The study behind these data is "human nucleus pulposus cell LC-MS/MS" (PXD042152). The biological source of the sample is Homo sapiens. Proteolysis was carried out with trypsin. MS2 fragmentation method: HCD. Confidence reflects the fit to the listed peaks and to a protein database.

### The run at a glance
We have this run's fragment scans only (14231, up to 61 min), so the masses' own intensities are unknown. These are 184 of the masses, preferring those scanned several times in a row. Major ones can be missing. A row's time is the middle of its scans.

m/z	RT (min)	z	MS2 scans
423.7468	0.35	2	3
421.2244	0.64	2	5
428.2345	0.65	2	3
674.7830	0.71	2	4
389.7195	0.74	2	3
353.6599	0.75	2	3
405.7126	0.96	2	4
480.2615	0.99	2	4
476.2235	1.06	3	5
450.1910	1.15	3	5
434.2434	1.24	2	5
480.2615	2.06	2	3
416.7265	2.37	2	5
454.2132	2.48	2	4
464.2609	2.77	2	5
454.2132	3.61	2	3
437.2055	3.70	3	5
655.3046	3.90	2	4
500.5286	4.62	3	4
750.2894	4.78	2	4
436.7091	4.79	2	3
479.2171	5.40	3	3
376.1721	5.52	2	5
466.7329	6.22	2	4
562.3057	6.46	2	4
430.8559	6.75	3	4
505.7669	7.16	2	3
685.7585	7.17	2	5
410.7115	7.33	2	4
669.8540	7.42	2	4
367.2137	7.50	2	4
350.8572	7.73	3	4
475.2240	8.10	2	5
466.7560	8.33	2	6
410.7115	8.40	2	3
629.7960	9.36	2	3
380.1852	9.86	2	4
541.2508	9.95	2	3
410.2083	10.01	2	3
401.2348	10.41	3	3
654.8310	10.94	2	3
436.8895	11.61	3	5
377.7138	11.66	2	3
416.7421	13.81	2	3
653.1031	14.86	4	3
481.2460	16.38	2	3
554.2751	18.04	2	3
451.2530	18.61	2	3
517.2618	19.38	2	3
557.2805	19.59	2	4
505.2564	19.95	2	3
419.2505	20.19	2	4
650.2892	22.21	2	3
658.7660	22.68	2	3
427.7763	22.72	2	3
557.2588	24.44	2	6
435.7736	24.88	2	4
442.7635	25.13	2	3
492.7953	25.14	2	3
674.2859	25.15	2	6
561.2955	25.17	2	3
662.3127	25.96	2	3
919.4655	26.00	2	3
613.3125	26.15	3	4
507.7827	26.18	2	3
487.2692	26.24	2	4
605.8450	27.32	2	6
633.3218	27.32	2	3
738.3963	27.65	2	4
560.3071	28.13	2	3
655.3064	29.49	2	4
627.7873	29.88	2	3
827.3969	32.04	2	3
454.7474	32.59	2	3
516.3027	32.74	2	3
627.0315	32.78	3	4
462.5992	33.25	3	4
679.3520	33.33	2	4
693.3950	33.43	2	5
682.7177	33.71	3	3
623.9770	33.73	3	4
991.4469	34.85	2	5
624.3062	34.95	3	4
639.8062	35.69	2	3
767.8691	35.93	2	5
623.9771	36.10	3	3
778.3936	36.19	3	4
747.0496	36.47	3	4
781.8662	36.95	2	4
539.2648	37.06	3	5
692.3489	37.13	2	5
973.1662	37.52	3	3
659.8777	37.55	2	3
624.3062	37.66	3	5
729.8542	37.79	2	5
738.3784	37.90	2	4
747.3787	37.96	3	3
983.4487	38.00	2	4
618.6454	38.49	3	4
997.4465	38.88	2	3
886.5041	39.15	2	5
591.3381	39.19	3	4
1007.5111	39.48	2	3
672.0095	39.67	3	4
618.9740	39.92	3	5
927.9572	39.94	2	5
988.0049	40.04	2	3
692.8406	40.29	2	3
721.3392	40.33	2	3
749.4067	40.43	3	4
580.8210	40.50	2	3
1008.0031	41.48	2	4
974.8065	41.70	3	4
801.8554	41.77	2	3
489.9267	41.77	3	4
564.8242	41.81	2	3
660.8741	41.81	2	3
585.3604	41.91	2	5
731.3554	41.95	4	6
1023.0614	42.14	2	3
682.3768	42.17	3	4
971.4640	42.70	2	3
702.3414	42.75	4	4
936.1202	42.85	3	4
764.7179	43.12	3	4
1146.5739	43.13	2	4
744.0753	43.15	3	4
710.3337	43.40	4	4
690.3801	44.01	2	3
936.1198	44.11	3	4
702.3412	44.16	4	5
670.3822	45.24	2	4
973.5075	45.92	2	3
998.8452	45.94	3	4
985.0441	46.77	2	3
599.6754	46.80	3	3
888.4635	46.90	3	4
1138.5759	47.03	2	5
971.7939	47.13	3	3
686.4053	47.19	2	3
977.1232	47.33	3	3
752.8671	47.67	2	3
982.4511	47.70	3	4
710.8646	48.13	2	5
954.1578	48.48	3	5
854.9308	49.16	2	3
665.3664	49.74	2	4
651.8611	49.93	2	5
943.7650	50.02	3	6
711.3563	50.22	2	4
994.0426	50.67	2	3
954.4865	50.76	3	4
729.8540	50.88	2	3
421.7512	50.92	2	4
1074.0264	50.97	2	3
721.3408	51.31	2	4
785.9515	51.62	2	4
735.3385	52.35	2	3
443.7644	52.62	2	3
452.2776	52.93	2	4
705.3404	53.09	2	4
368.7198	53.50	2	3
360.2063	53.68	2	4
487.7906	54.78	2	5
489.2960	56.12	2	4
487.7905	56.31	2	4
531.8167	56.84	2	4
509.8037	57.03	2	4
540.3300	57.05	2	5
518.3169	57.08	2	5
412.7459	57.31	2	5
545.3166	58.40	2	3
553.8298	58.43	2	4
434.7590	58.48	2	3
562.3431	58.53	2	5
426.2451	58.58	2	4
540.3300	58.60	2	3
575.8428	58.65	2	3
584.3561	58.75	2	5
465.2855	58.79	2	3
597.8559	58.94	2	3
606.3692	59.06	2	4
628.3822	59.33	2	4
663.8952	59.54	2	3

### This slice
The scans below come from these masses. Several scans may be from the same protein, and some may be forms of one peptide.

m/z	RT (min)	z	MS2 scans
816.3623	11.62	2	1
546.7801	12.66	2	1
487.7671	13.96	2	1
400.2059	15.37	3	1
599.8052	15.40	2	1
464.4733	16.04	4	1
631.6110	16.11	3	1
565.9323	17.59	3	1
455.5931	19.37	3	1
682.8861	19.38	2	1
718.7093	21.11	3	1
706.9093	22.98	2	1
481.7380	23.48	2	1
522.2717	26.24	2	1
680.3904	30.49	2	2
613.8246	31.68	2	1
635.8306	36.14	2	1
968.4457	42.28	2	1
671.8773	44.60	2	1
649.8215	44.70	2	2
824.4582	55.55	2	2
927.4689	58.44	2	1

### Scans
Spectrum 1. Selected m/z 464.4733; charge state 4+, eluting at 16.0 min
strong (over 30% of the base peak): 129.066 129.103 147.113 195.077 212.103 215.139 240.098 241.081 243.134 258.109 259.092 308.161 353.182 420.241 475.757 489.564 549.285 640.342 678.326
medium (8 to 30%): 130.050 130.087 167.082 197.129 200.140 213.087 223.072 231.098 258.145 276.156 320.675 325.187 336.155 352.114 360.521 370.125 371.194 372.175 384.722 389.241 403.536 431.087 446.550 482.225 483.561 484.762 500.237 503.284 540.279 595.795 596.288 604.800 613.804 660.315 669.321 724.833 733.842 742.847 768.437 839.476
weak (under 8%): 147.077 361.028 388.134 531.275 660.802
Possible sequences:
  EQLEEEEEAKHNLEK [almost certain, 99%]
From: Myosin-9 (MYH9, P35579)
Assigned peaks: y1 at 147.113 | y2 at 276.156 | y3 at 389.241 | y4 at 503.284 | y5 at 640.342 | y5++ at 320.675 | y6 at 768.437 | y6++ at 384.722 | y7 at 839.476 | y7++ at 420.241 | y8++ at 484.762 | y9++ at 549.285 | y10++ at 613.804 | y11++ at 678.326 | y12++ at 742.847 | b2 at 258.109 | b3 at 371.194 | b4 at 500.237 | y1-H2O at 129.103 | y1-NH3 at 130.087 | y2-H2O at 258.145 | y8-H2O++ at 475.757 | y9-H2O++ at 540.279 | y10-H2O++ at 604.800 | y11-H2O++ at 669.321 | y12-H2O++ at 733.842 | b2-H2O at 240.098 | b2-NH3 at 241.081 | b3-H2O at 353.182 | b4-H2O at 482.225 | int AK at 200.140 | int LE-CO at 215.139 | int EE-CO at 231.098 | int LE at 243.134 | int EE at 259.092 | int EEE-H2O at 370.125 | int LEE at 372.175 | int EEE at 388.134

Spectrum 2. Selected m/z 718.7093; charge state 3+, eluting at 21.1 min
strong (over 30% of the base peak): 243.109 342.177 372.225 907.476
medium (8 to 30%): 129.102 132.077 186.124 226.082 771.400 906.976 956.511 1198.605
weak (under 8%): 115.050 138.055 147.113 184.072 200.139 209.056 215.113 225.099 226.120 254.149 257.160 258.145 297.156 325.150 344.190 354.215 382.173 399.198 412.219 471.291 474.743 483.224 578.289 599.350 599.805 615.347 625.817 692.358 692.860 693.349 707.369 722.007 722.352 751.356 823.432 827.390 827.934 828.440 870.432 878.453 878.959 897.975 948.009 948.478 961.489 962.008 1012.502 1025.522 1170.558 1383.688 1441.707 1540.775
Possible sequences:
  NQVGTISAGKPMFSHQVPQK [almost certain, 99%]
From: Constitutive coactivator of PPAR-gamma-like protein 2 (FAM120C, Q9NX05)
Assigned peaks: y1 at 147.113 | y3 at 372.225 | y4 at 471.291 | y5 at 599.350 | y7 at 823.432 | y7++ at 412.219 | y10 at 1198.605 | y10++ at 599.805 | y12++ at 692.358 | y15++ at 827.934 | y16++ at 878.453 | y17++ at 906.976 | b2 at 243.109 | b3 at 342.177 | b4 at 399.198 | b8 at 771.400 | b10 at 956.511 | y1-H2O at 129.102 | y2-H2O at 257.160 | y2-NH3 at 258.145 | y3-H2O at 354.215 | y17-H2O++ at 897.975 | y18-NH3++ at 948.009 | b2-H2O at 225.099 | b2-NH3 at 226.082 | b3-NH3 at 325.150 | b4-NH3 at 382.173 | b5-NH3 at 483.224 | a2 at 215.113 | int GK at 186.124 | int PQ at 226.120 | int SAGK at 344.190 | y12++ M+1 at 692.860 | y15++ M+1 at 828.440 | y17++ M+1 at 907.476

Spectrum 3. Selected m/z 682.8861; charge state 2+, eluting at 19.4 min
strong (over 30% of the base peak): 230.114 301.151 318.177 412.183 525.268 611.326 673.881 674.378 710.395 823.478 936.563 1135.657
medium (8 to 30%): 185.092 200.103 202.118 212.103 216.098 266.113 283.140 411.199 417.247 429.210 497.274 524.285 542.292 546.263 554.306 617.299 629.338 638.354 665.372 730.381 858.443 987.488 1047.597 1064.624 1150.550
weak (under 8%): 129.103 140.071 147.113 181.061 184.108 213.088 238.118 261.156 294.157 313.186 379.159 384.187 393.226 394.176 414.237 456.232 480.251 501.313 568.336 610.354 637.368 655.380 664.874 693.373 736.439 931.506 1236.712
Possible sequences:
  QTAQLIVGHVGNK [almost certain, 99%]
From: Constitutive coactivator of PPAR-gamma-like protein 2 (FAM120C, Q9NX05)
Assigned peaks: y1 at 147.113 | y2 at 261.156 | y3 at 318.177 | y4 at 417.247 | y5 at 554.306 | y6 at 611.326 | y7 at 710.395 | y8 at 823.478 | y9 at 936.563 | y10 at 1064.624 | y11 at 1135.657 | y11++ at 568.336 | y12 at 1236.712 | b2 at 230.114 | b3 at 301.151 | b4 at 429.210 | b5 at 542.292 | b6 at 655.380 | b10 at 1047.597 | y1-H2O at 129.103 | y7-NH3 at 693.373 | b2-H2O at 212.103 | b2-NH3 at 213.088 | b3-H2O at 283.140 | b4-H2O at 411.199 | b4-NH3 at 412.183 | b5-H2O at 524.285 | b5-NH3 at 525.268 | b6-H2O at 637.368 | b6-NH3 at 638.354 | b7-H2O at 736.439 | b9-NH3 at 931.506 | a2 at 202.118 | precursor-H2O++ at 673.881 | precursor-NH3++ at 674.378 | int AQ at 200.103 | int VGH at 294.157 | int AQL at 313.186 | int VGHV at 393.226 | int TAQL at 414.237

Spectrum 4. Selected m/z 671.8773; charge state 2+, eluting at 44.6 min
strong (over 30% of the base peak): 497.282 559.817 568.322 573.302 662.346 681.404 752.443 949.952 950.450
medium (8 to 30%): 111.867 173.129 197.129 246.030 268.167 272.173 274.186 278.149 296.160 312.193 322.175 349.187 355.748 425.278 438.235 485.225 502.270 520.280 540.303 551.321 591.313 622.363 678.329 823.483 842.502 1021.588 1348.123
Possible sequences:
  (pyro)-QLPPTAALAPGAPR [almost certain, 99%]
From: Constitutive coactivator of PPAR-gamma-like protein 2 (FAM120C, Q9NX05)
Assigned peaks: y2 at 272.173 | y5 at 497.282 | y6 at 568.322 | y7 at 681.404 | y8 at 752.443 | y9 at 823.483 | y11 at 1021.588 | y12++ at 559.817 | b3 at 322.175 | b5 at 520.280 | b6 at 591.313 | b7 at 662.346 | b5-H2O at 502.270 | b6-H2O at 573.302 | a2 at 197.129 | int PPT-H2O at 278.149 | int PPT at 296.160 | int PPTAA at 438.235 | int PPTAAL at 551.321

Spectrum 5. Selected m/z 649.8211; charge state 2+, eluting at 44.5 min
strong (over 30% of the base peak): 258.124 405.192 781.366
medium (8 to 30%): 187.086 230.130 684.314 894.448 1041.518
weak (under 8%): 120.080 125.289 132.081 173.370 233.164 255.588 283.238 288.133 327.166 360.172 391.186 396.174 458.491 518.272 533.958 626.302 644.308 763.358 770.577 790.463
Possible sequences:
  AWFLPPAC(cam)LSH [highly likely, 85%]
From: Constitutive coactivator of PPAR-gamma-like protein 2 (FAM120C, Q9NX05)
Assigned peaks: y6 at 684.314 | y7 at 781.366 | y7++ at 391.186 | y8 at 894.448 | y9 at 1041.518 | b2 at 258.124 | b3 at 405.192 | b4 at 518.272 | y7-H2O at 763.358 | a2 at 230.130 | imm F at 120.080

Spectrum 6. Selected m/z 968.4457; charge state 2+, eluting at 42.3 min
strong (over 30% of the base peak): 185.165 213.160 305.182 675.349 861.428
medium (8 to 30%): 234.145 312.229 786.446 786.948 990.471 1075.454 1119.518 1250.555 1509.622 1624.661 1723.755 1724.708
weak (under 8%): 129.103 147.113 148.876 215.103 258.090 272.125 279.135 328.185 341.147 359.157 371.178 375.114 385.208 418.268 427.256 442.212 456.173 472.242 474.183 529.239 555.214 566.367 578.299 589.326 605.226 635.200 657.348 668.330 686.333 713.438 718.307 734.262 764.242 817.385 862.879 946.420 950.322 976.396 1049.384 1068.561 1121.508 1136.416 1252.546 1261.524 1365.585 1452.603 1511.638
Possible sequences:
  VIVDGSDMEEWPC(cam)IASK [almost certain, 99%]
From: Trinucleotide repeat-containing gene 6B protein (TNRC6B, Q9UPQ9)
Assigned peaks: y1 at 147.113 | y2 at 234.145 | y3 at 305.182 | y4 at 418.268 | y5 at 578.299 | y6 at 675.349 | y7 at 861.428 | y8 at 990.471 | y9 at 1119.518 | y10 at 1250.555 | y11 at 1365.585 | y12 at 1452.603 | y13 at 1509.622 | y14 at 1624.661 | b2 at 213.160 | b3 at 312.229 | b4 at 427.256 | b7 at 686.333 | b8 at 817.385 | b9 at 946.420 | b10 at 1075.454 | y1-H2O at 129.103 | y6-H2O at 657.348 | y12-NH3++ at 718.307 | b7-H2O at 668.330 | a2 at 185.165 | int VD at 215.103 | int PC(cam) at 258.090 | int VDG at 272.125 | int IVD at 328.185 | int VDGS at 359.157 | int PC(cam)I at 371.178 | int DGSD at 375.114 | int IVDG at 385.208 | int PC(cam)IA at 442.212

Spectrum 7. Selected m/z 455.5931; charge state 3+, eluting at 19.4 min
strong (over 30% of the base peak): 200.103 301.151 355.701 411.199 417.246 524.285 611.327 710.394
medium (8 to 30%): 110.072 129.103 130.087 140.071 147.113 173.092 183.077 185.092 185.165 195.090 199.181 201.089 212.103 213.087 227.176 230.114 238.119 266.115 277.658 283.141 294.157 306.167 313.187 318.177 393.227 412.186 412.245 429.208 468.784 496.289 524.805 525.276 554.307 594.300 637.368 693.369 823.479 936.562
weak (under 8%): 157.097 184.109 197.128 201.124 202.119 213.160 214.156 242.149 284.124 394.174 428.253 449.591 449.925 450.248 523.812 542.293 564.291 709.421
Same neutral mass as scan 3, in a different charge state and at about the same time. The peaks in common include that scan's y1, y3, y4, y5, y6, y7, y8 and y9.
Possible sequences:
  QTAQLIVGHVGNK [almost certain, 99%]
From: Constitutive coactivator of PPAR-gamma-like protein 2 (FAM120C, Q9NX05)
Assigned peaks: y1 at 147.113 | y3 at 318.177 | y4 at 417.246 | y5 at 554.307 | y5++ at 277.658 | y6 at 611.327 | y6++ at 306.167 | y7 at 710.394 | y7++ at 355.701 | y8 at 823.479 | y8++ at 412.245 | y9 at 936.562 | y9++ at 468.784 | b2 at 230.114 | b3 at 301.151 | b4 at 429.208 | b5 at 542.293 | y1-H2O at 129.103 | y1-NH3 at 130.087 | y6-NH3 at 594.300 | y7-NH3 at 693.369 | b2-H2O at 212.103 | b2-NH3 at 213.087 | b3-H2O at 283.141 | b3-NH3 at 284.124 | b4-H2O at 411.199 | b4-NH3 at 412.186 | b5-H2O at 524.285 | b6-H2O at 637.368 | a2 at 202.119 | precursor-H2O+++ at 449.591 | int VG at 157.097 | int TA at 173.092 | int IV-CO at 185.165 | int LI-CO at 199.181 | int AQ at 200.103 | int IV at 213.160 | int QL-CO at 214.156 | int LI at 227.176 | int QL at 242.149 | int VGH at 294.157 | int AQL at 313.187 | int VGHV at 393.227 | imm H at 110.072 | precursor-H2O+++ M+1 at 449.925

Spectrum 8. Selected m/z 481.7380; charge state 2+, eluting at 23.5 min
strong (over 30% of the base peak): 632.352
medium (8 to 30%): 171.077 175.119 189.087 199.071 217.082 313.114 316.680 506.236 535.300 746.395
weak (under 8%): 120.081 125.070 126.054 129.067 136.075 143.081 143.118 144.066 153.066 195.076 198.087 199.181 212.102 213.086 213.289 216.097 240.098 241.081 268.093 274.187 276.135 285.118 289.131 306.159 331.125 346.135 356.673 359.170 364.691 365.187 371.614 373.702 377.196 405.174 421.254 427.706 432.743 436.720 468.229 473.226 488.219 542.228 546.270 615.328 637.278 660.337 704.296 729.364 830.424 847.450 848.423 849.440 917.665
Possible sequences:
  N(deam)TNPNFVR [almost certain, 98%]
From: Myosin-9 (MYH9, P35579) (or a close relative)
Assigned peaks: y1 at 175.119 | y2 at 274.187 | y3 at 421.254 | y4 at 535.300 | y5 at 632.352 | y5++ at 316.680 | y6 at 746.395 | y6++ at 373.702 | y7 at 847.450 | b2 at 217.082 | b3 at 331.125 | y5-NH3 at 615.328 | y6-NH3 at 729.364 | y6-NH3++ at 365.187 | y7-NH3 at 830.424 | b2-H2O at 199.071 | b3-H2O at 313.114 | a2 at 189.087 | precursor-NH3++ at 473.226 | int TN-H2O at 198.087 | int NP at 212.102 | int TN at 216.097 | int PNF at 359.170 | imm F at 120.081

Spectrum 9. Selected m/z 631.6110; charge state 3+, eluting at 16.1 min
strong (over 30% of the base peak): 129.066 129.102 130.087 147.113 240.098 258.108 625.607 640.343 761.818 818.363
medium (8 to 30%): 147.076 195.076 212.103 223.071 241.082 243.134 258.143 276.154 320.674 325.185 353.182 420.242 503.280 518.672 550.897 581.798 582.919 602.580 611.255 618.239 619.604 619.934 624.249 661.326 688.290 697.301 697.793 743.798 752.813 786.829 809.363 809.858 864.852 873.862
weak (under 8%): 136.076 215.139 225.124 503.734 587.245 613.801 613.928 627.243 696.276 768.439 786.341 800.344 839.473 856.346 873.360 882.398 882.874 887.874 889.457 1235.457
Relative to scan 1, the neutral mass is about 37.95 Da heavier. Recurring here: that scan's y2, y4, y5, y5++, y6, y7, y7++ and y10++. Shifted by that mass, divided by the ion's charge: scan 1's y11++ to 697.301, y12++ to 761.818.
Possible sequences:
  EQLEEEEEAKHNLEK, carrying a calcium ion in place of two protons (+37.947 Da) at an undetermined site [highly likely, 90%]
From: Myosin-9 (MYH9, P35579)
Assigned peaks: y1 at 147.113 | y2 at 276.154 | y4 at 503.280 | y5 at 640.343 | y5++ at 320.674 | y6 at 768.439 | y7 at 839.473 | y7++ at 420.242 | y10++ at 613.801 | y11++ at 697.301 | y12++ at 761.818 | y13++ at 818.363 | y14++ at 882.398 | b2 at 258.108 | b10++ at 627.243 | b14++ at 873.862 | y1-H2O at 129.102 | y1-NH3 at 130.087 | y2-H2O at 258.143 | y11-H2O++ at 688.290 | y12-H2O++ at 752.813 | y13-H2O++ at 809.363 | y13-NH3++ at 809.858 | b2-H2O at 240.098 | b2-NH3 at 241.082 | b3-H2O at 353.182 | b10-H2O at 1235.457 | b10-H2O++ at 618.239 | b12-H2O++ at 743.798 | b13-H2O++ at 800.344 | b14-H2O++ at 864.852 | precursor-H2O+++ at 625.607 | int LE-CO at 215.139 | int LE-H2O at 225.124 | int LE at 243.134

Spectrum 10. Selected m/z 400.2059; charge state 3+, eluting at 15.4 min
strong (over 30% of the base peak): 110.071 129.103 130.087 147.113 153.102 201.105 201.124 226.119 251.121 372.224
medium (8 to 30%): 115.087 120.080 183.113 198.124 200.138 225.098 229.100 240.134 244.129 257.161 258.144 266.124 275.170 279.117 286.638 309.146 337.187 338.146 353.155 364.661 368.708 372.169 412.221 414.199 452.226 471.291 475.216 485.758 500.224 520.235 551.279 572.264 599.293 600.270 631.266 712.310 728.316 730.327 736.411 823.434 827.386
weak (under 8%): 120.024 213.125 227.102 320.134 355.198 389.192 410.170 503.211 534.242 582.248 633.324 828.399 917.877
Against scan 2, this peptide measures about 955.51 Da lighter. Recurring here: scan 2's y1, y3, y4, y7 and y7++.
Possible sequences:
  PMFSHQVPQK [almost certain, 99%]
From: Constitutive coactivator of PPAR-gamma-like protein 2 (FAM120C, Q9NX05)
Assigned peaks: y1 at 147.113 | y2 at 275.170 | y3 at 372.224 | y4 at 471.291 | y6 at 736.411 | y6++ at 368.708 | y7 at 823.434 | y7++ at 412.221 | y8++ at 485.758 | y9++ at 551.279 | b2 at 229.100 | b6 at 728.316 | b6++ at 364.661 | b7 at 827.386 | b7++ at 414.199 | y1-H2O at 129.103 | y1-NH3 at 130.087 | y2-H2O at 257.161 | y2-NH3 at 258.144 | y3-NH3 at 355.198 | b5-H2O at 582.248 | a2 at 201.105 | int PQ-CO at 198.124 | int SH at 225.098 | int PQ at 226.119 | int MF-CO at 251.121 | int HQ at 266.124 | int MF at 279.117 | int SHQ at 353.155 | int FSH at 372.169 | int SHQV at 452.226 | int FSHQ at 500.224 | imm H at 110.071 | imm F at 120.080

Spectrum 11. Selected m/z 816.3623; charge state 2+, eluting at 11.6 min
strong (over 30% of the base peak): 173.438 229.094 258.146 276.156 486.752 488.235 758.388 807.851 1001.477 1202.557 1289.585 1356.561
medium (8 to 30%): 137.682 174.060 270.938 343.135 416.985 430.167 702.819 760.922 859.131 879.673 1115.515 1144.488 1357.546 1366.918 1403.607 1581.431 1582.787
Possible sequences:
  NNNSSNWGGGRPDEK [almost certain, 99%]
From: Trinucleotide repeat-containing gene 6B protein (TNRC6B, Q9UPQ9)
Assigned peaks: y2 at 276.156 | y4 at 488.235 | y7 at 758.388 | y9 at 1001.477 | y10 at 1115.515 | y11 at 1202.557 | y12 at 1289.585 | y13 at 1403.607 | b2 at 229.094 | b3 at 343.135 | b4 at 430.167 | b11 at 1144.488 | b13 at 1356.561 | y2-H2O at 258.146 | precursor-NH3++ at 807.851

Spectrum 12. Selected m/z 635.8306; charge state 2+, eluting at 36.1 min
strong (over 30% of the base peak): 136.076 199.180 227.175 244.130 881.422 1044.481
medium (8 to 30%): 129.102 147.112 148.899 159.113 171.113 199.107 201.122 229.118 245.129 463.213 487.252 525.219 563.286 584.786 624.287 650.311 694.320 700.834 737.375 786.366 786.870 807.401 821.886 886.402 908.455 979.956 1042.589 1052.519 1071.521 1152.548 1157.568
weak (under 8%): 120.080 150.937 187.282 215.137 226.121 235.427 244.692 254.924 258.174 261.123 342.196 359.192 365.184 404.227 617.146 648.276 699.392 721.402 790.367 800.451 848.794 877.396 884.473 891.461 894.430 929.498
Possible sequences:
  LLYGSLVC(cam)MSK [almost certain, 99%]
From: NFX1-type zinc finger-containing protein 1 (ZNFX1, Q9P2E3)
Assigned peaks: y1 at 147.112 | y3 at 365.184 | y4 at 525.219 | y5 at 624.287 | y6 at 737.375 | y8 at 881.422 | y9 at 1044.481 | y10 at 1157.568 | b2 at 227.175 | y1-H2O at 129.102 | a2 at 199.180 | int SL at 201.122 | imm Y at 136.076

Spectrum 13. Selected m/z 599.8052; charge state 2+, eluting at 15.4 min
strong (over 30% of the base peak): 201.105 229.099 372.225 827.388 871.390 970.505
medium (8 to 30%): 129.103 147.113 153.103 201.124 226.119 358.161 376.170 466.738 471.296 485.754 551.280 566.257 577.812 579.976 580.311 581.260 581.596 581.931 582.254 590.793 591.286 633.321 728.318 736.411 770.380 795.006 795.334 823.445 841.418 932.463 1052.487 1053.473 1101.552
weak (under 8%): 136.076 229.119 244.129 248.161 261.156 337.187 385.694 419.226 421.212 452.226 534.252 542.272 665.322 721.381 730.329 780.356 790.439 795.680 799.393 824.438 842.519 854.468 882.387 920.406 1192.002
The same neutral mass as scan 10, at another charge and at about the same time. Recurring here: scan 10's b7, y1, y3, y4, y6, y7, y8++ and y9++.
Possible sequences:
  PMFSHQVPQK [almost certain, 99%]
From: Constitutive coactivator of PPAR-gamma-like protein 2 (FAM120C, Q9NX05)
Assigned peaks: y1 at 147.113 | y3 at 372.225 | y4 at 471.296 | y6 at 736.411 | y7 at 823.445 | y8 at 970.505 | y8++ at 485.754 | y9 at 1101.552 | y9++ at 551.280 | b2 at 229.099 | b3 at 376.170 | b6 at 728.318 | b7 at 827.388 | b9 at 1052.487 | y1-H2O at 129.103 | y9-H2O++ at 542.272 | b3-H2O at 358.161 | b5-H2O at 582.254 | a2 at 201.105 | a7 at 799.393 | precursor-H2O++ at 590.793 | precursor-NH3++ at 591.286 | int PQ at 226.119 | int SHQV at 452.226

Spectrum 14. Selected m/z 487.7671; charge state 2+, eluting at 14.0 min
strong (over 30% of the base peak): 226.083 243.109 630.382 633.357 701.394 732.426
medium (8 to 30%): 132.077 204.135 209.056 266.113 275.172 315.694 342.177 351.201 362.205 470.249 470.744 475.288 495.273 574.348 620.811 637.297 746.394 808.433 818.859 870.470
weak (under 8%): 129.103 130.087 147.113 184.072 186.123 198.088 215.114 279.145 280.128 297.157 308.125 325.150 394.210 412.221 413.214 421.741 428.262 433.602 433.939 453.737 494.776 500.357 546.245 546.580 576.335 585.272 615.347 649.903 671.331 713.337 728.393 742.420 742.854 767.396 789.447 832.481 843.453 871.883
Against scan 2, the neutral mass is about 1179.59 Da lighter. Recurring here: scan 2's b2, b3 and y1.
Possible sequences:
  NQVGTISAGK [almost certain, 99%]
From: Constitutive coactivator of PPAR-gamma-like protein 2 (FAM120C, Q9NX05)
Assigned peaks: y1 at 147.113 | y2 at 204.135 | y3 at 275.172 | y4 at 362.205 | y5 at 475.288 | y6 at 576.335 | y7 at 633.357 | y8 at 732.426 | b2 at 243.109 | b3 at 342.177 | y1-H2O at 129.103 | y1-NH3 at 130.087 | y2-H2O at 186.123 | y7-H2O at 615.347 | y9-NH3 at 843.453 | y9-H2O++ at 421.741 | b2-NH3 at 226.083 | b3-NH3 at 325.150 | a2 at 215.114

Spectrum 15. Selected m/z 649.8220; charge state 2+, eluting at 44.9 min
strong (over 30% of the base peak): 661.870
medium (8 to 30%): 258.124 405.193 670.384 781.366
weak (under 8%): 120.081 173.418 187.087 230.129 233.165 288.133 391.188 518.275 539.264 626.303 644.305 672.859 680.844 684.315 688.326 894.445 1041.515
Same precursor as scan 5 and at about the same time. Shared peaks include scan 5's b2, b3, b4, y6, y7, y7++, y8 and y9.
Possible sequences:
  AWFLPPAC(cam)LSH [highly likely, 90%]
From: Constitutive coactivator of PPAR-gamma-like protein 2 (FAM120C, Q9NX05)
Assigned peaks: y6 at 684.315 | y7 at 781.366 | y7++ at 391.188 | y8 at 894.445 | y9 at 1041.515 | b2 at 258.124 | b3 at 405.193 | b4 at 518.275 | a2 at 230.129 | int PPAC(cam)L at 539.264 | imm F at 120.081

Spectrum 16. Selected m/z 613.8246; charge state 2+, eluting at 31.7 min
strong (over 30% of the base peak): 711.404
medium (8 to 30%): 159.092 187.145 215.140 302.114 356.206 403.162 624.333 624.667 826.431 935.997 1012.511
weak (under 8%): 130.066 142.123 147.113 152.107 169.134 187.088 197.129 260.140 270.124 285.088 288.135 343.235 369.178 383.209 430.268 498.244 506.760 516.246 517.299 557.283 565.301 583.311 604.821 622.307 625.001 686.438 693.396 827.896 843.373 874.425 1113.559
Possible sequences:
  ITWDPPSSPVK [almost certain, 99%]
From: Collagen alpha-1(XIV) chain (COL14A1, Q05707)
Assigned peaks: y1 at 147.113 | y3 at 343.235 | y4 at 430.268 | y5 at 517.299 | y7 at 711.404 | y7++ at 356.206 | y8 at 826.431 | y9 at 1012.511 | y9++ at 506.760 | y10 at 1113.559 | y10++ at 557.283 | b2 at 215.140 | b4 at 516.246 | y7-H2O at 693.396 | b2-H2O at 197.129 | b3-H2O at 383.209 | a2 at 187.145 | precursor-H2O++ at 604.821 | int TW-CO at 260.140 | int TW-H2O at 270.124 | int TW at 288.135 | int WD at 302.114 | int PPSS at 369.178 | int TWD at 403.162 | int PPSSPV at 565.301 | imm W at 159.092

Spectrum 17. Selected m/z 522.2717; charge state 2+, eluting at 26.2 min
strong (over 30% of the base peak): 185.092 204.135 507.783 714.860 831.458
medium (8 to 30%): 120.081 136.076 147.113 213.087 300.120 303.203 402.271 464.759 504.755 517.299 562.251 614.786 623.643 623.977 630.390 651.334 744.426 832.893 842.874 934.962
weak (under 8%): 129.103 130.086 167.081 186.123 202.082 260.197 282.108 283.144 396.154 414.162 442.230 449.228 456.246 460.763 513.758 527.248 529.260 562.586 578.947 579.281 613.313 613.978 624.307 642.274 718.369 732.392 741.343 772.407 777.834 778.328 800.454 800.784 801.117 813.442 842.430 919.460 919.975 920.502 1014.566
Possible sequences:
  DPSNLDVVGK [almost certain, 99%]
From: Constitutive coactivator of PPAR-gamma-like protein 2 (FAM120C, Q9NX05)
Assigned peaks: y1 at 147.113 | y2 at 204.135 | y3 at 303.203 | y4 at 402.271 | y5 at 517.299 | y7 at 744.426 | y8 at 831.458 | y9++ at 464.759 | b2 at 213.087 | b3 at 300.120 | b4 at 414.162 | b5 at 527.248 | b6 at 642.274 | b7 at 741.343 | y1-H2O at 129.103 | y1-NH3 at 130.086 | y2-H2O at 186.123 | y8-H2O at 813.442 | y9-NH3++ at 456.246 | b3-H2O at 282.108 | b4-H2O at 396.154 | a2 at 185.092 | precursor-NH3++ at 513.758 | int NLDV at 442.230

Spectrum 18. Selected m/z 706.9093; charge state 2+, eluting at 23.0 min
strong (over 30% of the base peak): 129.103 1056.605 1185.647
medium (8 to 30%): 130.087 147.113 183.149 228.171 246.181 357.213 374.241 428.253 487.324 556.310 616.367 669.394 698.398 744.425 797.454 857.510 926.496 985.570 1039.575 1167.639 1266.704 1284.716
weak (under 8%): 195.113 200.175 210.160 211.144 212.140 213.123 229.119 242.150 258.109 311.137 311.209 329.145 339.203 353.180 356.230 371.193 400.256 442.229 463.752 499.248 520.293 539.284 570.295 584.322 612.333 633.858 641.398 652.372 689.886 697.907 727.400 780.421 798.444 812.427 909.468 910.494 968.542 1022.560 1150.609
Possible sequences:
  KVEAQLQELQVK [almost certain, 99%]
From: Myosin-9 (MYH9, P35579)
Assigned peaks: y1 at 147.113 | y2 at 246.181 | y3 at 374.241 | y4 at 487.324 | y5 at 616.367 | y6 at 744.425 | y7 at 857.510 | y8 at 985.570 | y9 at 1056.605 | y10 at 1185.647 | y11 at 1284.716 | b2 at 228.171 | b3 at 357.213 | b4 at 428.253 | b5 at 556.310 | b6 at 669.394 | b7 at 797.454 | b8 at 926.496 | b8++ at 463.752 | b9 at 1039.575 | b9++ at 520.293 | b10 at 1167.639 | b10++ at 584.322 | b11 at 1266.704 | b11++ at 633.858 | y1-H2O at 129.103 | y1-NH3 at 130.087 | y3-H2O at 356.230 | y6-NH3 at 727.400 | y8-NH3 at 968.542 | b2-H2O at 210.160 | b2-NH3 at 211.144 | b3-H2O at 339.203 | b5-NH3 at 539.284 | b6-NH3 at 652.372 | b7-NH3 at 780.421 | b8-NH3 at 909.468 | b9-NH3 at 1022.560 | b10-NH3 at 1150.609 | a2 at 200.175 | a4 at 400.256 | a6 at 641.398 | precursor-H2O++ at 697.907 | precursor-NH3++ at 698.398 | int VE at 229.119 | int QL at 242.150 | int QE at 258.109 | int EAQ-H2O at 311.137 | int EAQ at 329.145 | int LQE-H2O at 353.180 | int LQE at 371.193 | int EAQL at 442.229 | int QLQE at 499.248

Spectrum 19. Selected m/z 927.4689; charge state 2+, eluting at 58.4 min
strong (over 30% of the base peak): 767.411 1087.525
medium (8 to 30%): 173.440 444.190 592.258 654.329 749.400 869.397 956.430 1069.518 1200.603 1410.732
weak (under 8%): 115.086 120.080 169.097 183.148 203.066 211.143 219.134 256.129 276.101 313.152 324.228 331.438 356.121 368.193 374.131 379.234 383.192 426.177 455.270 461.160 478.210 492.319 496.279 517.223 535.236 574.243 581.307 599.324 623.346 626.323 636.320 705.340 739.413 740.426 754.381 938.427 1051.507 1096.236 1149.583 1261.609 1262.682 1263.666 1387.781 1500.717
Possible sequences:
  MGSPAPLLPGDLLGGGSDSI [highly likely, 90%]
From: Trinucleotide repeat-containing gene 6B protein (TNRC6B, Q9UPQ9)
Assigned peaks: y2 at 219.134 | y5 at 478.210 | y6 at 535.236 | y7 at 592.258 | y8 at 705.340 | y12 at 1087.525 | y13 at 1200.603 | y15 at 1410.732 | b3 at 276.101 | b5 at 444.190 | b7 at 654.329 | b8 at 767.411 | b12 at 1149.583 | b13 at 1262.682 | y6-H2O at 517.223 | y7-H2O at 574.243 | y12-H2O at 1069.518 | b5-H2O at 426.177 | b7-H2O at 636.320 | b8-H2O at 749.400 | a8 at 739.413 | int PA at 169.097 | int PL-CO at 183.148 | int SD at 203.066 | int PL at 211.143 | int SPA at 256.129 | int GSPA at 313.152 | int PLL at 324.228 | int PAPL at 379.234 | int LPGD at 383.192 | int PAPLL at 492.319 | int PGDLL at 496.279

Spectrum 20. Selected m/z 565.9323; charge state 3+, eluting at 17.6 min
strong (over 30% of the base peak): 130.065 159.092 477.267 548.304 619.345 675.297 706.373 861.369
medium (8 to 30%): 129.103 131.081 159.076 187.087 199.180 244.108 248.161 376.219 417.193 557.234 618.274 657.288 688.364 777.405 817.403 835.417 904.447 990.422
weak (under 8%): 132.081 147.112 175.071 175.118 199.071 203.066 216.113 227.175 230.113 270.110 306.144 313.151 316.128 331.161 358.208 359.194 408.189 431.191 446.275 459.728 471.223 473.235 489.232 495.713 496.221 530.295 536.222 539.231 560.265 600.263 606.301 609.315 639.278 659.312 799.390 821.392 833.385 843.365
Possible sequences:
  SDKGTEGWESAATQTK [almost certain, 99%]
From: Trinucleotide repeat-containing gene 6B protein (TNRC6B, Q9UPQ9)
Assigned peaks: y1 at 147.112 | y2 at 248.161 | y3 at 376.219 | y4 at 477.267 | y5 at 548.304 | y6 at 619.345 | y7 at 706.373 | y8 at 835.417 | b2 at 203.066 | b3 at 331.161 | b5 at 489.232 | b6 at 618.274 | b7 at 675.297 | b8 at 861.369 | b8++ at 431.191 | b9 at 990.422 | b9++ at 495.713 | b10++ at 539.231 | y1-H2O at 129.103 | y3-H2O at 358.208 | y3-NH3 at 359.194 | y5-H2O at 530.295 | y7-H2O at 688.364 | y8-H2O at 817.403 | b3-H2O at 313.151 | b5-H2O at 471.223 | b6-H2O at 600.263 | b7-H2O at 657.288 | b8-H2O at 843.365 | a2 at 175.071 | a8 at 833.385 | int GT-CO at 131.081 | int GT at 159.076 | int GW-CO at 216.113 | int TQ at 230.113 | int GW at 244.108 | int WE at 316.128 | imm W at 159.092
Another precursor seems to contribute: SDHRLPAPSQC(cam)ALSR/3 at m/z 565.62, with y1 at 175.118 | y4 at 446.275 | y5 at 606.301 | b5 at 609.315 | b7 at 777.405 | y7 at 821.392

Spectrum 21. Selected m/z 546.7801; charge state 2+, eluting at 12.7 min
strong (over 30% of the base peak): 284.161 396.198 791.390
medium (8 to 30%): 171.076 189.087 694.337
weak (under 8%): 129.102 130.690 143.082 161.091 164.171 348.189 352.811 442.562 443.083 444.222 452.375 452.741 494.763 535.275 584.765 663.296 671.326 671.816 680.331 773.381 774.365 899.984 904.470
Possible sequences:
  STLPGSTTSNK [highly likely, 90%]
From: Trinucleotide repeat-containing gene 6B protein (TNRC6B, Q9UPQ9)
Assigned peaks: y3 at 348.189 | y7 at 694.337 | y8 at 791.390 | y8++ at 396.198 | y9 at 904.470 | y9++ at 452.741 | b2 at 189.087 | y1-H2O at 129.102 | y8-H2O at 773.381 | y8-NH3 at 774.365 | b2-H2O at 171.076 | b3-H2O at 284.161 | a2 at 161.091

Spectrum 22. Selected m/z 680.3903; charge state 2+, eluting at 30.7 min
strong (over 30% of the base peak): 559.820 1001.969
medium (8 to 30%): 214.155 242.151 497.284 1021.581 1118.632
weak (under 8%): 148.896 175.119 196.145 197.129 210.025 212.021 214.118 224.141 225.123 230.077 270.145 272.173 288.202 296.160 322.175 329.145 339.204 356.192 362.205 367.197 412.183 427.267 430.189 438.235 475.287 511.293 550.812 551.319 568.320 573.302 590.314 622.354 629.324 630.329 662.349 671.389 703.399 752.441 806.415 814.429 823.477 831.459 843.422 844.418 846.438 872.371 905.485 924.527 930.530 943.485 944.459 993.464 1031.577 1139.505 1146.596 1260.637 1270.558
Against scan 4, this peptide measures about 17.03 Da heavier. The peaks in common include that scan's y2, y5, y6, y8, y9, y11 and y12++. Shifted by that mass: that scan's b3 to 339.204.
Possible sequences:
  QLPPTAALAPGAPR [almost certain, 99%]
From: Constitutive coactivator of PPAR-gamma-like protein 2 (FAM120C, Q9NX05)
Assigned peaks: y1 at 175.119 | y2 at 272.173 | y5 at 497.284 | y6 at 568.320 | y8 at 752.441 | y9 at 823.477 | y10 at 924.527 | y11 at 1021.581 | y11++ at 511.293 | y12 at 1118.632 | y12++ at 559.820 | b2 at 242.151 | b3 at 339.204 | y12-H2O++ at 550.812 | b2-H2O at 224.141 | b2-NH3 at 225.123 | b3-NH3 at 322.175 | b7-NH3 at 662.349 | a2 at 214.155 | precursor-H2O++ at 671.389 | int PTA at 270.145 | int PPT at 296.160 | int PPTA at 367.197 | int PPTAA at 438.235 | int PPTAAL at 551.319

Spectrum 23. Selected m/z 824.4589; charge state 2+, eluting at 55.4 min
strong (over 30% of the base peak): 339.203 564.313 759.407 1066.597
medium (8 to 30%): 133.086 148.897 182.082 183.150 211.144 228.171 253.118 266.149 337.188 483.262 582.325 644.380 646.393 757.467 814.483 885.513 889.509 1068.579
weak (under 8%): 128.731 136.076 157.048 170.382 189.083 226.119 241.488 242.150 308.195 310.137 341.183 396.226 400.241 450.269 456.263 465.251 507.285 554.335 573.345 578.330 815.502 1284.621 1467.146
Possible sequences:
  GSVPLQPPLPPAALGAY [highly likely, 90%]
From: Constitutive coactivator of PPAR-gamma-like protein 2 (FAM120C, Q9NX05)
Assigned peaks: y1 at 182.082 | y2 at 253.118 | y3 at 310.137 | y8 at 759.407 | y11 at 1066.597 | b4 at 341.183 | b6 at 582.325 | b9 at 889.509 | b3-H2O at 226.119 | b6-H2O at 564.313 | int PL-CO at 183.150 | int PL at 211.144 | int LQ at 242.150 | int PPA at 266.149 | int PPL at 308.195 | int PPAA at 337.188 | int PLQ at 339.203 | int PPAAL at 450.269 | int PLQPPL at 646.393 | imm Y at 136.076

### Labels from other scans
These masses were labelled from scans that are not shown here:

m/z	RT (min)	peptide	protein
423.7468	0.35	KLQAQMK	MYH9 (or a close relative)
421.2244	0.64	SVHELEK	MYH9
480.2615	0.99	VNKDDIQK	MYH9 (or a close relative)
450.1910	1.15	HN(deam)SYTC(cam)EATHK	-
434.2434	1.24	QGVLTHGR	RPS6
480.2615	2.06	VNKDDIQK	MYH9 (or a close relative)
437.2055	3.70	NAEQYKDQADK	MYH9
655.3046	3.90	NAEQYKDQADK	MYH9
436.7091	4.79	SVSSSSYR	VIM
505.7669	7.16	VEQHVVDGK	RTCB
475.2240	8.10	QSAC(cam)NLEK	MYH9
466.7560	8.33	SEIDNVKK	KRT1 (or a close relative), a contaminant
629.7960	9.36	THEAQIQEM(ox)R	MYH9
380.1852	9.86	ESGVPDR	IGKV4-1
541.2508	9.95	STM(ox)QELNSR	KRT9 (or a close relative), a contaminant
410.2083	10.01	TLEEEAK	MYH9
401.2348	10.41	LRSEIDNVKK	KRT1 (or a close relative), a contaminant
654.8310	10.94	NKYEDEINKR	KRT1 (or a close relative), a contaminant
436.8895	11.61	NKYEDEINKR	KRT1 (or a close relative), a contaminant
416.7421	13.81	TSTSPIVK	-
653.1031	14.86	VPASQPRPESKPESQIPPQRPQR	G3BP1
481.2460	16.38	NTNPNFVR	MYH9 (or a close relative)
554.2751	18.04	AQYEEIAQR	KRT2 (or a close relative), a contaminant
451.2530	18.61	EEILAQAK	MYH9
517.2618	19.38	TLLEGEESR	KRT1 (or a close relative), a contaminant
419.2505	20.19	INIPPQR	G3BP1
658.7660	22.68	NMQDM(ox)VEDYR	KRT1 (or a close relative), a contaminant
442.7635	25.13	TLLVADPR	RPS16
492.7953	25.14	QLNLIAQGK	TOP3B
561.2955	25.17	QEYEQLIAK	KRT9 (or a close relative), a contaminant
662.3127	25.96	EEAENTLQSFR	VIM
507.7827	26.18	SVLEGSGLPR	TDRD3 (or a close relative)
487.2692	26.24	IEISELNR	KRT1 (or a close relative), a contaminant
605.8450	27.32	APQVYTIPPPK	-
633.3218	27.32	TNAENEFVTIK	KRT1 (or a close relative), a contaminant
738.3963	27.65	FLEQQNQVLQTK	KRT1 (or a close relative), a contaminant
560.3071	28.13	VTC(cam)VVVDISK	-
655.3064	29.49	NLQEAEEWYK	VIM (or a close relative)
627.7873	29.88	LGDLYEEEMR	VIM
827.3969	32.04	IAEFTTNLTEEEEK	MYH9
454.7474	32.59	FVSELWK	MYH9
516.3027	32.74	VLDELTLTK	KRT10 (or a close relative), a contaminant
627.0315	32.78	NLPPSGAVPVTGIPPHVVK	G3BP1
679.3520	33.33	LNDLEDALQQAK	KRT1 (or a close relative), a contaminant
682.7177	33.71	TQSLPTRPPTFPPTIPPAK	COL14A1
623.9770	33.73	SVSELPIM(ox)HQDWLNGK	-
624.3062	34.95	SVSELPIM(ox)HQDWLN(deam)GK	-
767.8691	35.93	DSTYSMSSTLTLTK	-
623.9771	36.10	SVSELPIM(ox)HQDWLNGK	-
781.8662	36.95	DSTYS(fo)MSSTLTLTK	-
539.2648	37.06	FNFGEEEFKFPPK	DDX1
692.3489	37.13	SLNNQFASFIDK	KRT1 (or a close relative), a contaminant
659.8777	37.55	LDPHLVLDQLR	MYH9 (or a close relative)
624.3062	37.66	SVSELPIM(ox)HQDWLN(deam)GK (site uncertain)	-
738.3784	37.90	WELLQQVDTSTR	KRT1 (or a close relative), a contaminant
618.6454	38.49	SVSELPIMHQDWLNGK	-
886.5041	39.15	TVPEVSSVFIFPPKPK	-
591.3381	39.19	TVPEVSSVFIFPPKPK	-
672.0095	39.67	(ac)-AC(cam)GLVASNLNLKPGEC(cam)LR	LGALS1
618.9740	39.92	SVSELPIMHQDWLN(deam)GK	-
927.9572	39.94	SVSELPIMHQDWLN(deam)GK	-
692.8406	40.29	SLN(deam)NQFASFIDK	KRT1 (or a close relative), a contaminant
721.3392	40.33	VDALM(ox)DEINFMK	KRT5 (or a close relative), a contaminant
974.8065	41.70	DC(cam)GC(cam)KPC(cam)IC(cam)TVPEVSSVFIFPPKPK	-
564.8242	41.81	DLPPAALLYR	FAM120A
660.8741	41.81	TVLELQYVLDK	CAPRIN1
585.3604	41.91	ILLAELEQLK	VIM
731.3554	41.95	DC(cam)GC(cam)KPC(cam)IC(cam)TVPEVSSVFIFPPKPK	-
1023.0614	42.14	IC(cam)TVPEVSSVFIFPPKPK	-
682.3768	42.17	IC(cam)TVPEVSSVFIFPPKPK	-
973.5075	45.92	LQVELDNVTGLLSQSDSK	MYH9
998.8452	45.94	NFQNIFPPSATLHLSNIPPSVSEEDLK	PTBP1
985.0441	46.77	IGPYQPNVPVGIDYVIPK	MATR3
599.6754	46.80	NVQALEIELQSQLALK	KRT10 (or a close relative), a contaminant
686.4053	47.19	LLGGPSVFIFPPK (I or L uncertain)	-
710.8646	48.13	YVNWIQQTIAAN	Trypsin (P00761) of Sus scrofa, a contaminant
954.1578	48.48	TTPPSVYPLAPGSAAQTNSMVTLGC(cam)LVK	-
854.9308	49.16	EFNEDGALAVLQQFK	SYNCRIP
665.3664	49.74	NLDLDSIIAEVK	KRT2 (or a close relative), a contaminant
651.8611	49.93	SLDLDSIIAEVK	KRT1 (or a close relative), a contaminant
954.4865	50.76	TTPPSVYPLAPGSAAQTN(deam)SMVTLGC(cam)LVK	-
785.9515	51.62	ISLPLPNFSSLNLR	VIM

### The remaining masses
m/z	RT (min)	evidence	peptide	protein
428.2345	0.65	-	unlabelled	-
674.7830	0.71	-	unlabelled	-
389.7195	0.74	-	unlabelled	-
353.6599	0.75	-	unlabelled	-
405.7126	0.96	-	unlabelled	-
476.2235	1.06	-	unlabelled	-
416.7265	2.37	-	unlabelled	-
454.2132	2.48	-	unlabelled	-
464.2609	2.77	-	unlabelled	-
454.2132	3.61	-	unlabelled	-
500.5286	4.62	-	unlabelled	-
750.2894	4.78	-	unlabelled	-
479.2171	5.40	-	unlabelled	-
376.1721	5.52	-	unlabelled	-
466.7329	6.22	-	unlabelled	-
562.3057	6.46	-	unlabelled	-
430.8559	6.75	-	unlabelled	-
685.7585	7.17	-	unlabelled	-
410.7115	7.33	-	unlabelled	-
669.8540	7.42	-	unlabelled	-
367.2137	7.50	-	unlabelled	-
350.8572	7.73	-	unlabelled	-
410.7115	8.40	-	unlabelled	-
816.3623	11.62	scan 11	NNNSSNWGGGRPDEK	TNRC6B
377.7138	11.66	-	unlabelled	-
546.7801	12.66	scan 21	STLPGSTTSNK	TNRC6B
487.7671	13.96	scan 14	NQVGTISAGK	FAM120C
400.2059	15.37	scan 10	PMFSHQVPQK	FAM120C
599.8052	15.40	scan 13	PMFSHQVPQK	FAM120C
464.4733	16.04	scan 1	EQLEEEEEAKHNLEK	MYH9
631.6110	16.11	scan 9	EQLEEEEEAKHNLEK plus a calcium ion in place of two protons (+37.947 Da), site not determined	MYH9
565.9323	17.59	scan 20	SDKGTEGWESAATQTK	TNRC6B
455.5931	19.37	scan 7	QTAQLIVGHVGNK	FAM120C
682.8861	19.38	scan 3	QTAQLIVGHVGNK	FAM120C
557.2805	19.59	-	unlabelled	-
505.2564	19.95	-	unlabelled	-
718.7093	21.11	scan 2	NQVGTISAGKPMFSHQVPQK	FAM120C
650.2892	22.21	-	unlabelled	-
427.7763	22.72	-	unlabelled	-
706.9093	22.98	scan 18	KVEAQLQELQVK	MYH9
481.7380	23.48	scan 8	N(deam)TNPNFVR	MYH9 (or a close relative)
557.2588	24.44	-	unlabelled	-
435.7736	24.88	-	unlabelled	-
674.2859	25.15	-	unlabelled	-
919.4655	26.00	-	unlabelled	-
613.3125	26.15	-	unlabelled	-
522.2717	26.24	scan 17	DPSNLDVVGK	FAM120C
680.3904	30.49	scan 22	QLPPTAALAPGAPR	FAM120C
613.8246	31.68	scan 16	ITWDPPSSPVK	COL14A1
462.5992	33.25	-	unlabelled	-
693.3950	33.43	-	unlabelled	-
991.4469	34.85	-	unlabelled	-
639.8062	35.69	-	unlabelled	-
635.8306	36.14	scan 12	LLYGSLVC(cam)MSK	ZNFX1
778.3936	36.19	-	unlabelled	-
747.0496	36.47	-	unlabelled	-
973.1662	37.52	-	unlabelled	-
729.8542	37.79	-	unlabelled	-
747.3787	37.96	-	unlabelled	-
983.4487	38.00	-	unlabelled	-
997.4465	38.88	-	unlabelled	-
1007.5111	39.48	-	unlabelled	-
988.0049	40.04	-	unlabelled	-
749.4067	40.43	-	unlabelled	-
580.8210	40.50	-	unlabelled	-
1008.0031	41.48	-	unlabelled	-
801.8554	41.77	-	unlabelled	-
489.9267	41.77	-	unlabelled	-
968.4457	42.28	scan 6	VIVDGSDMEEWPC(cam)IASK	TNRC6B
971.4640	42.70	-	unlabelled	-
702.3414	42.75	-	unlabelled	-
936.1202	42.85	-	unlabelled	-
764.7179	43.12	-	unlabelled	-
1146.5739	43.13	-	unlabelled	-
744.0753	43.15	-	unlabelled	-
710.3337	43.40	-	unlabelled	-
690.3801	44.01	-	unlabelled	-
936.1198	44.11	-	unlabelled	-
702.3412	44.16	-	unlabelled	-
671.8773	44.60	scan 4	(pyro)-QLPPTAALAPGAPR	FAM120C
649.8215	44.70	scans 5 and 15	AWFLPPAC(cam)LSH	FAM120C
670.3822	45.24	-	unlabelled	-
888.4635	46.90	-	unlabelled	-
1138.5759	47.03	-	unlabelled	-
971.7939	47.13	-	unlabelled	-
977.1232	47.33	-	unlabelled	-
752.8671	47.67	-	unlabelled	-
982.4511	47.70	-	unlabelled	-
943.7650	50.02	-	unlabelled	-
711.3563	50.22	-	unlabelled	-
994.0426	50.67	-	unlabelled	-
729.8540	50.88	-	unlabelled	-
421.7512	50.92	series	likely an ethoxylated polymer, in a series with steps of C2H4O	-
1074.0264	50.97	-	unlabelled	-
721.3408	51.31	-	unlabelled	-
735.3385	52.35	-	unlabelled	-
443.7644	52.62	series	likely an ethoxylated polymer, in a series with steps of C2H4O	-
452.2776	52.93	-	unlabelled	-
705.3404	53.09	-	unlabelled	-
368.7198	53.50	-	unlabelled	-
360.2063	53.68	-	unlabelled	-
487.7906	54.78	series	likely an ethoxylated polymer, in a series with steps of C2H4O	-
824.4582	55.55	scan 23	GSVPLQPPLPPAALGAY	FAM120C
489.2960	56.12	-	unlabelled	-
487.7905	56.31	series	likely an ethoxylated polymer, in a series with steps of C2H4O	-
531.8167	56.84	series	likely an ethoxylated polymer, in a series with steps of C2H4O	-
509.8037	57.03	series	likely an ethoxylated polymer, in a series with steps of C2H4O	-
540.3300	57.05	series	likely an ethoxylated polymer, in a series with steps of C2H4O	-
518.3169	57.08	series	likely an ethoxylated polymer, in a series with steps of C2H4O	-
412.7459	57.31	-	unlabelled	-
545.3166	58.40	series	likely an ethoxylated polymer, in a series with steps of C2H4O	-
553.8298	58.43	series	likely an ethoxylated polymer, in a series with steps of C2H4O	-
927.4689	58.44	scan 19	MGSPAPLLPGDLLGGGSDSI	TNRC6B
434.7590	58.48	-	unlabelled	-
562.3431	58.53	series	likely an ethoxylated polymer, in a series with steps of C2H4O	-
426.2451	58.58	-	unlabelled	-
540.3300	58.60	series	likely an ethoxylated polymer, in a series with steps of C2H4O	-
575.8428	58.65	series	likely an ethoxylated polymer, in a series with steps of C2H4O	-
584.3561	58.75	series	likely an ethoxylated polymer, in a series with steps of C2H4O	-
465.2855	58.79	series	likely an ethoxylated polymer, in a series with steps of C2H4O	-
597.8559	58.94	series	likely an ethoxylated polymer, in a series with steps of C2H4O	-
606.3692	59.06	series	likely an ethoxylated polymer, in a series with steps of C2H4O	-
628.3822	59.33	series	likely an ethoxylated polymer, in a series with steps of C2H4O	-
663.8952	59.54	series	likely an ethoxylated polymer, in a series with steps of C2H4O	-

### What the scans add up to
- Scans 1, 8, 9 and 18: 3 peptides of Myosin-9 (MYH9, P35579). These scans cover residues 663-670, 1249-1260 and 1343-1357 of its 1960 residues. 1 of the peptides could also come from a close relative.
- Scans 2, 3, 4, 5, 7, 10, 13, 14, 15, 17, 22 and 23: 8 peptides of Constitutive coactivator of PPAR-gamma-like protein 2 (FAM120C, Q9NX05). These scans cover residues 42-55, 59-75, 192-204, 211-221, 370-379 and 434-453 of its 1096 residues.
- Scans 6, 11, 19, 20 and 21: 5 peptides of Trinucleotide repeat-containing gene 6B protein (TNRC6B, Q9UPQ9). These scans cover residues 190-206, 229-239, 646-661, 703-717 and 1814-1833 of its 1833 residues.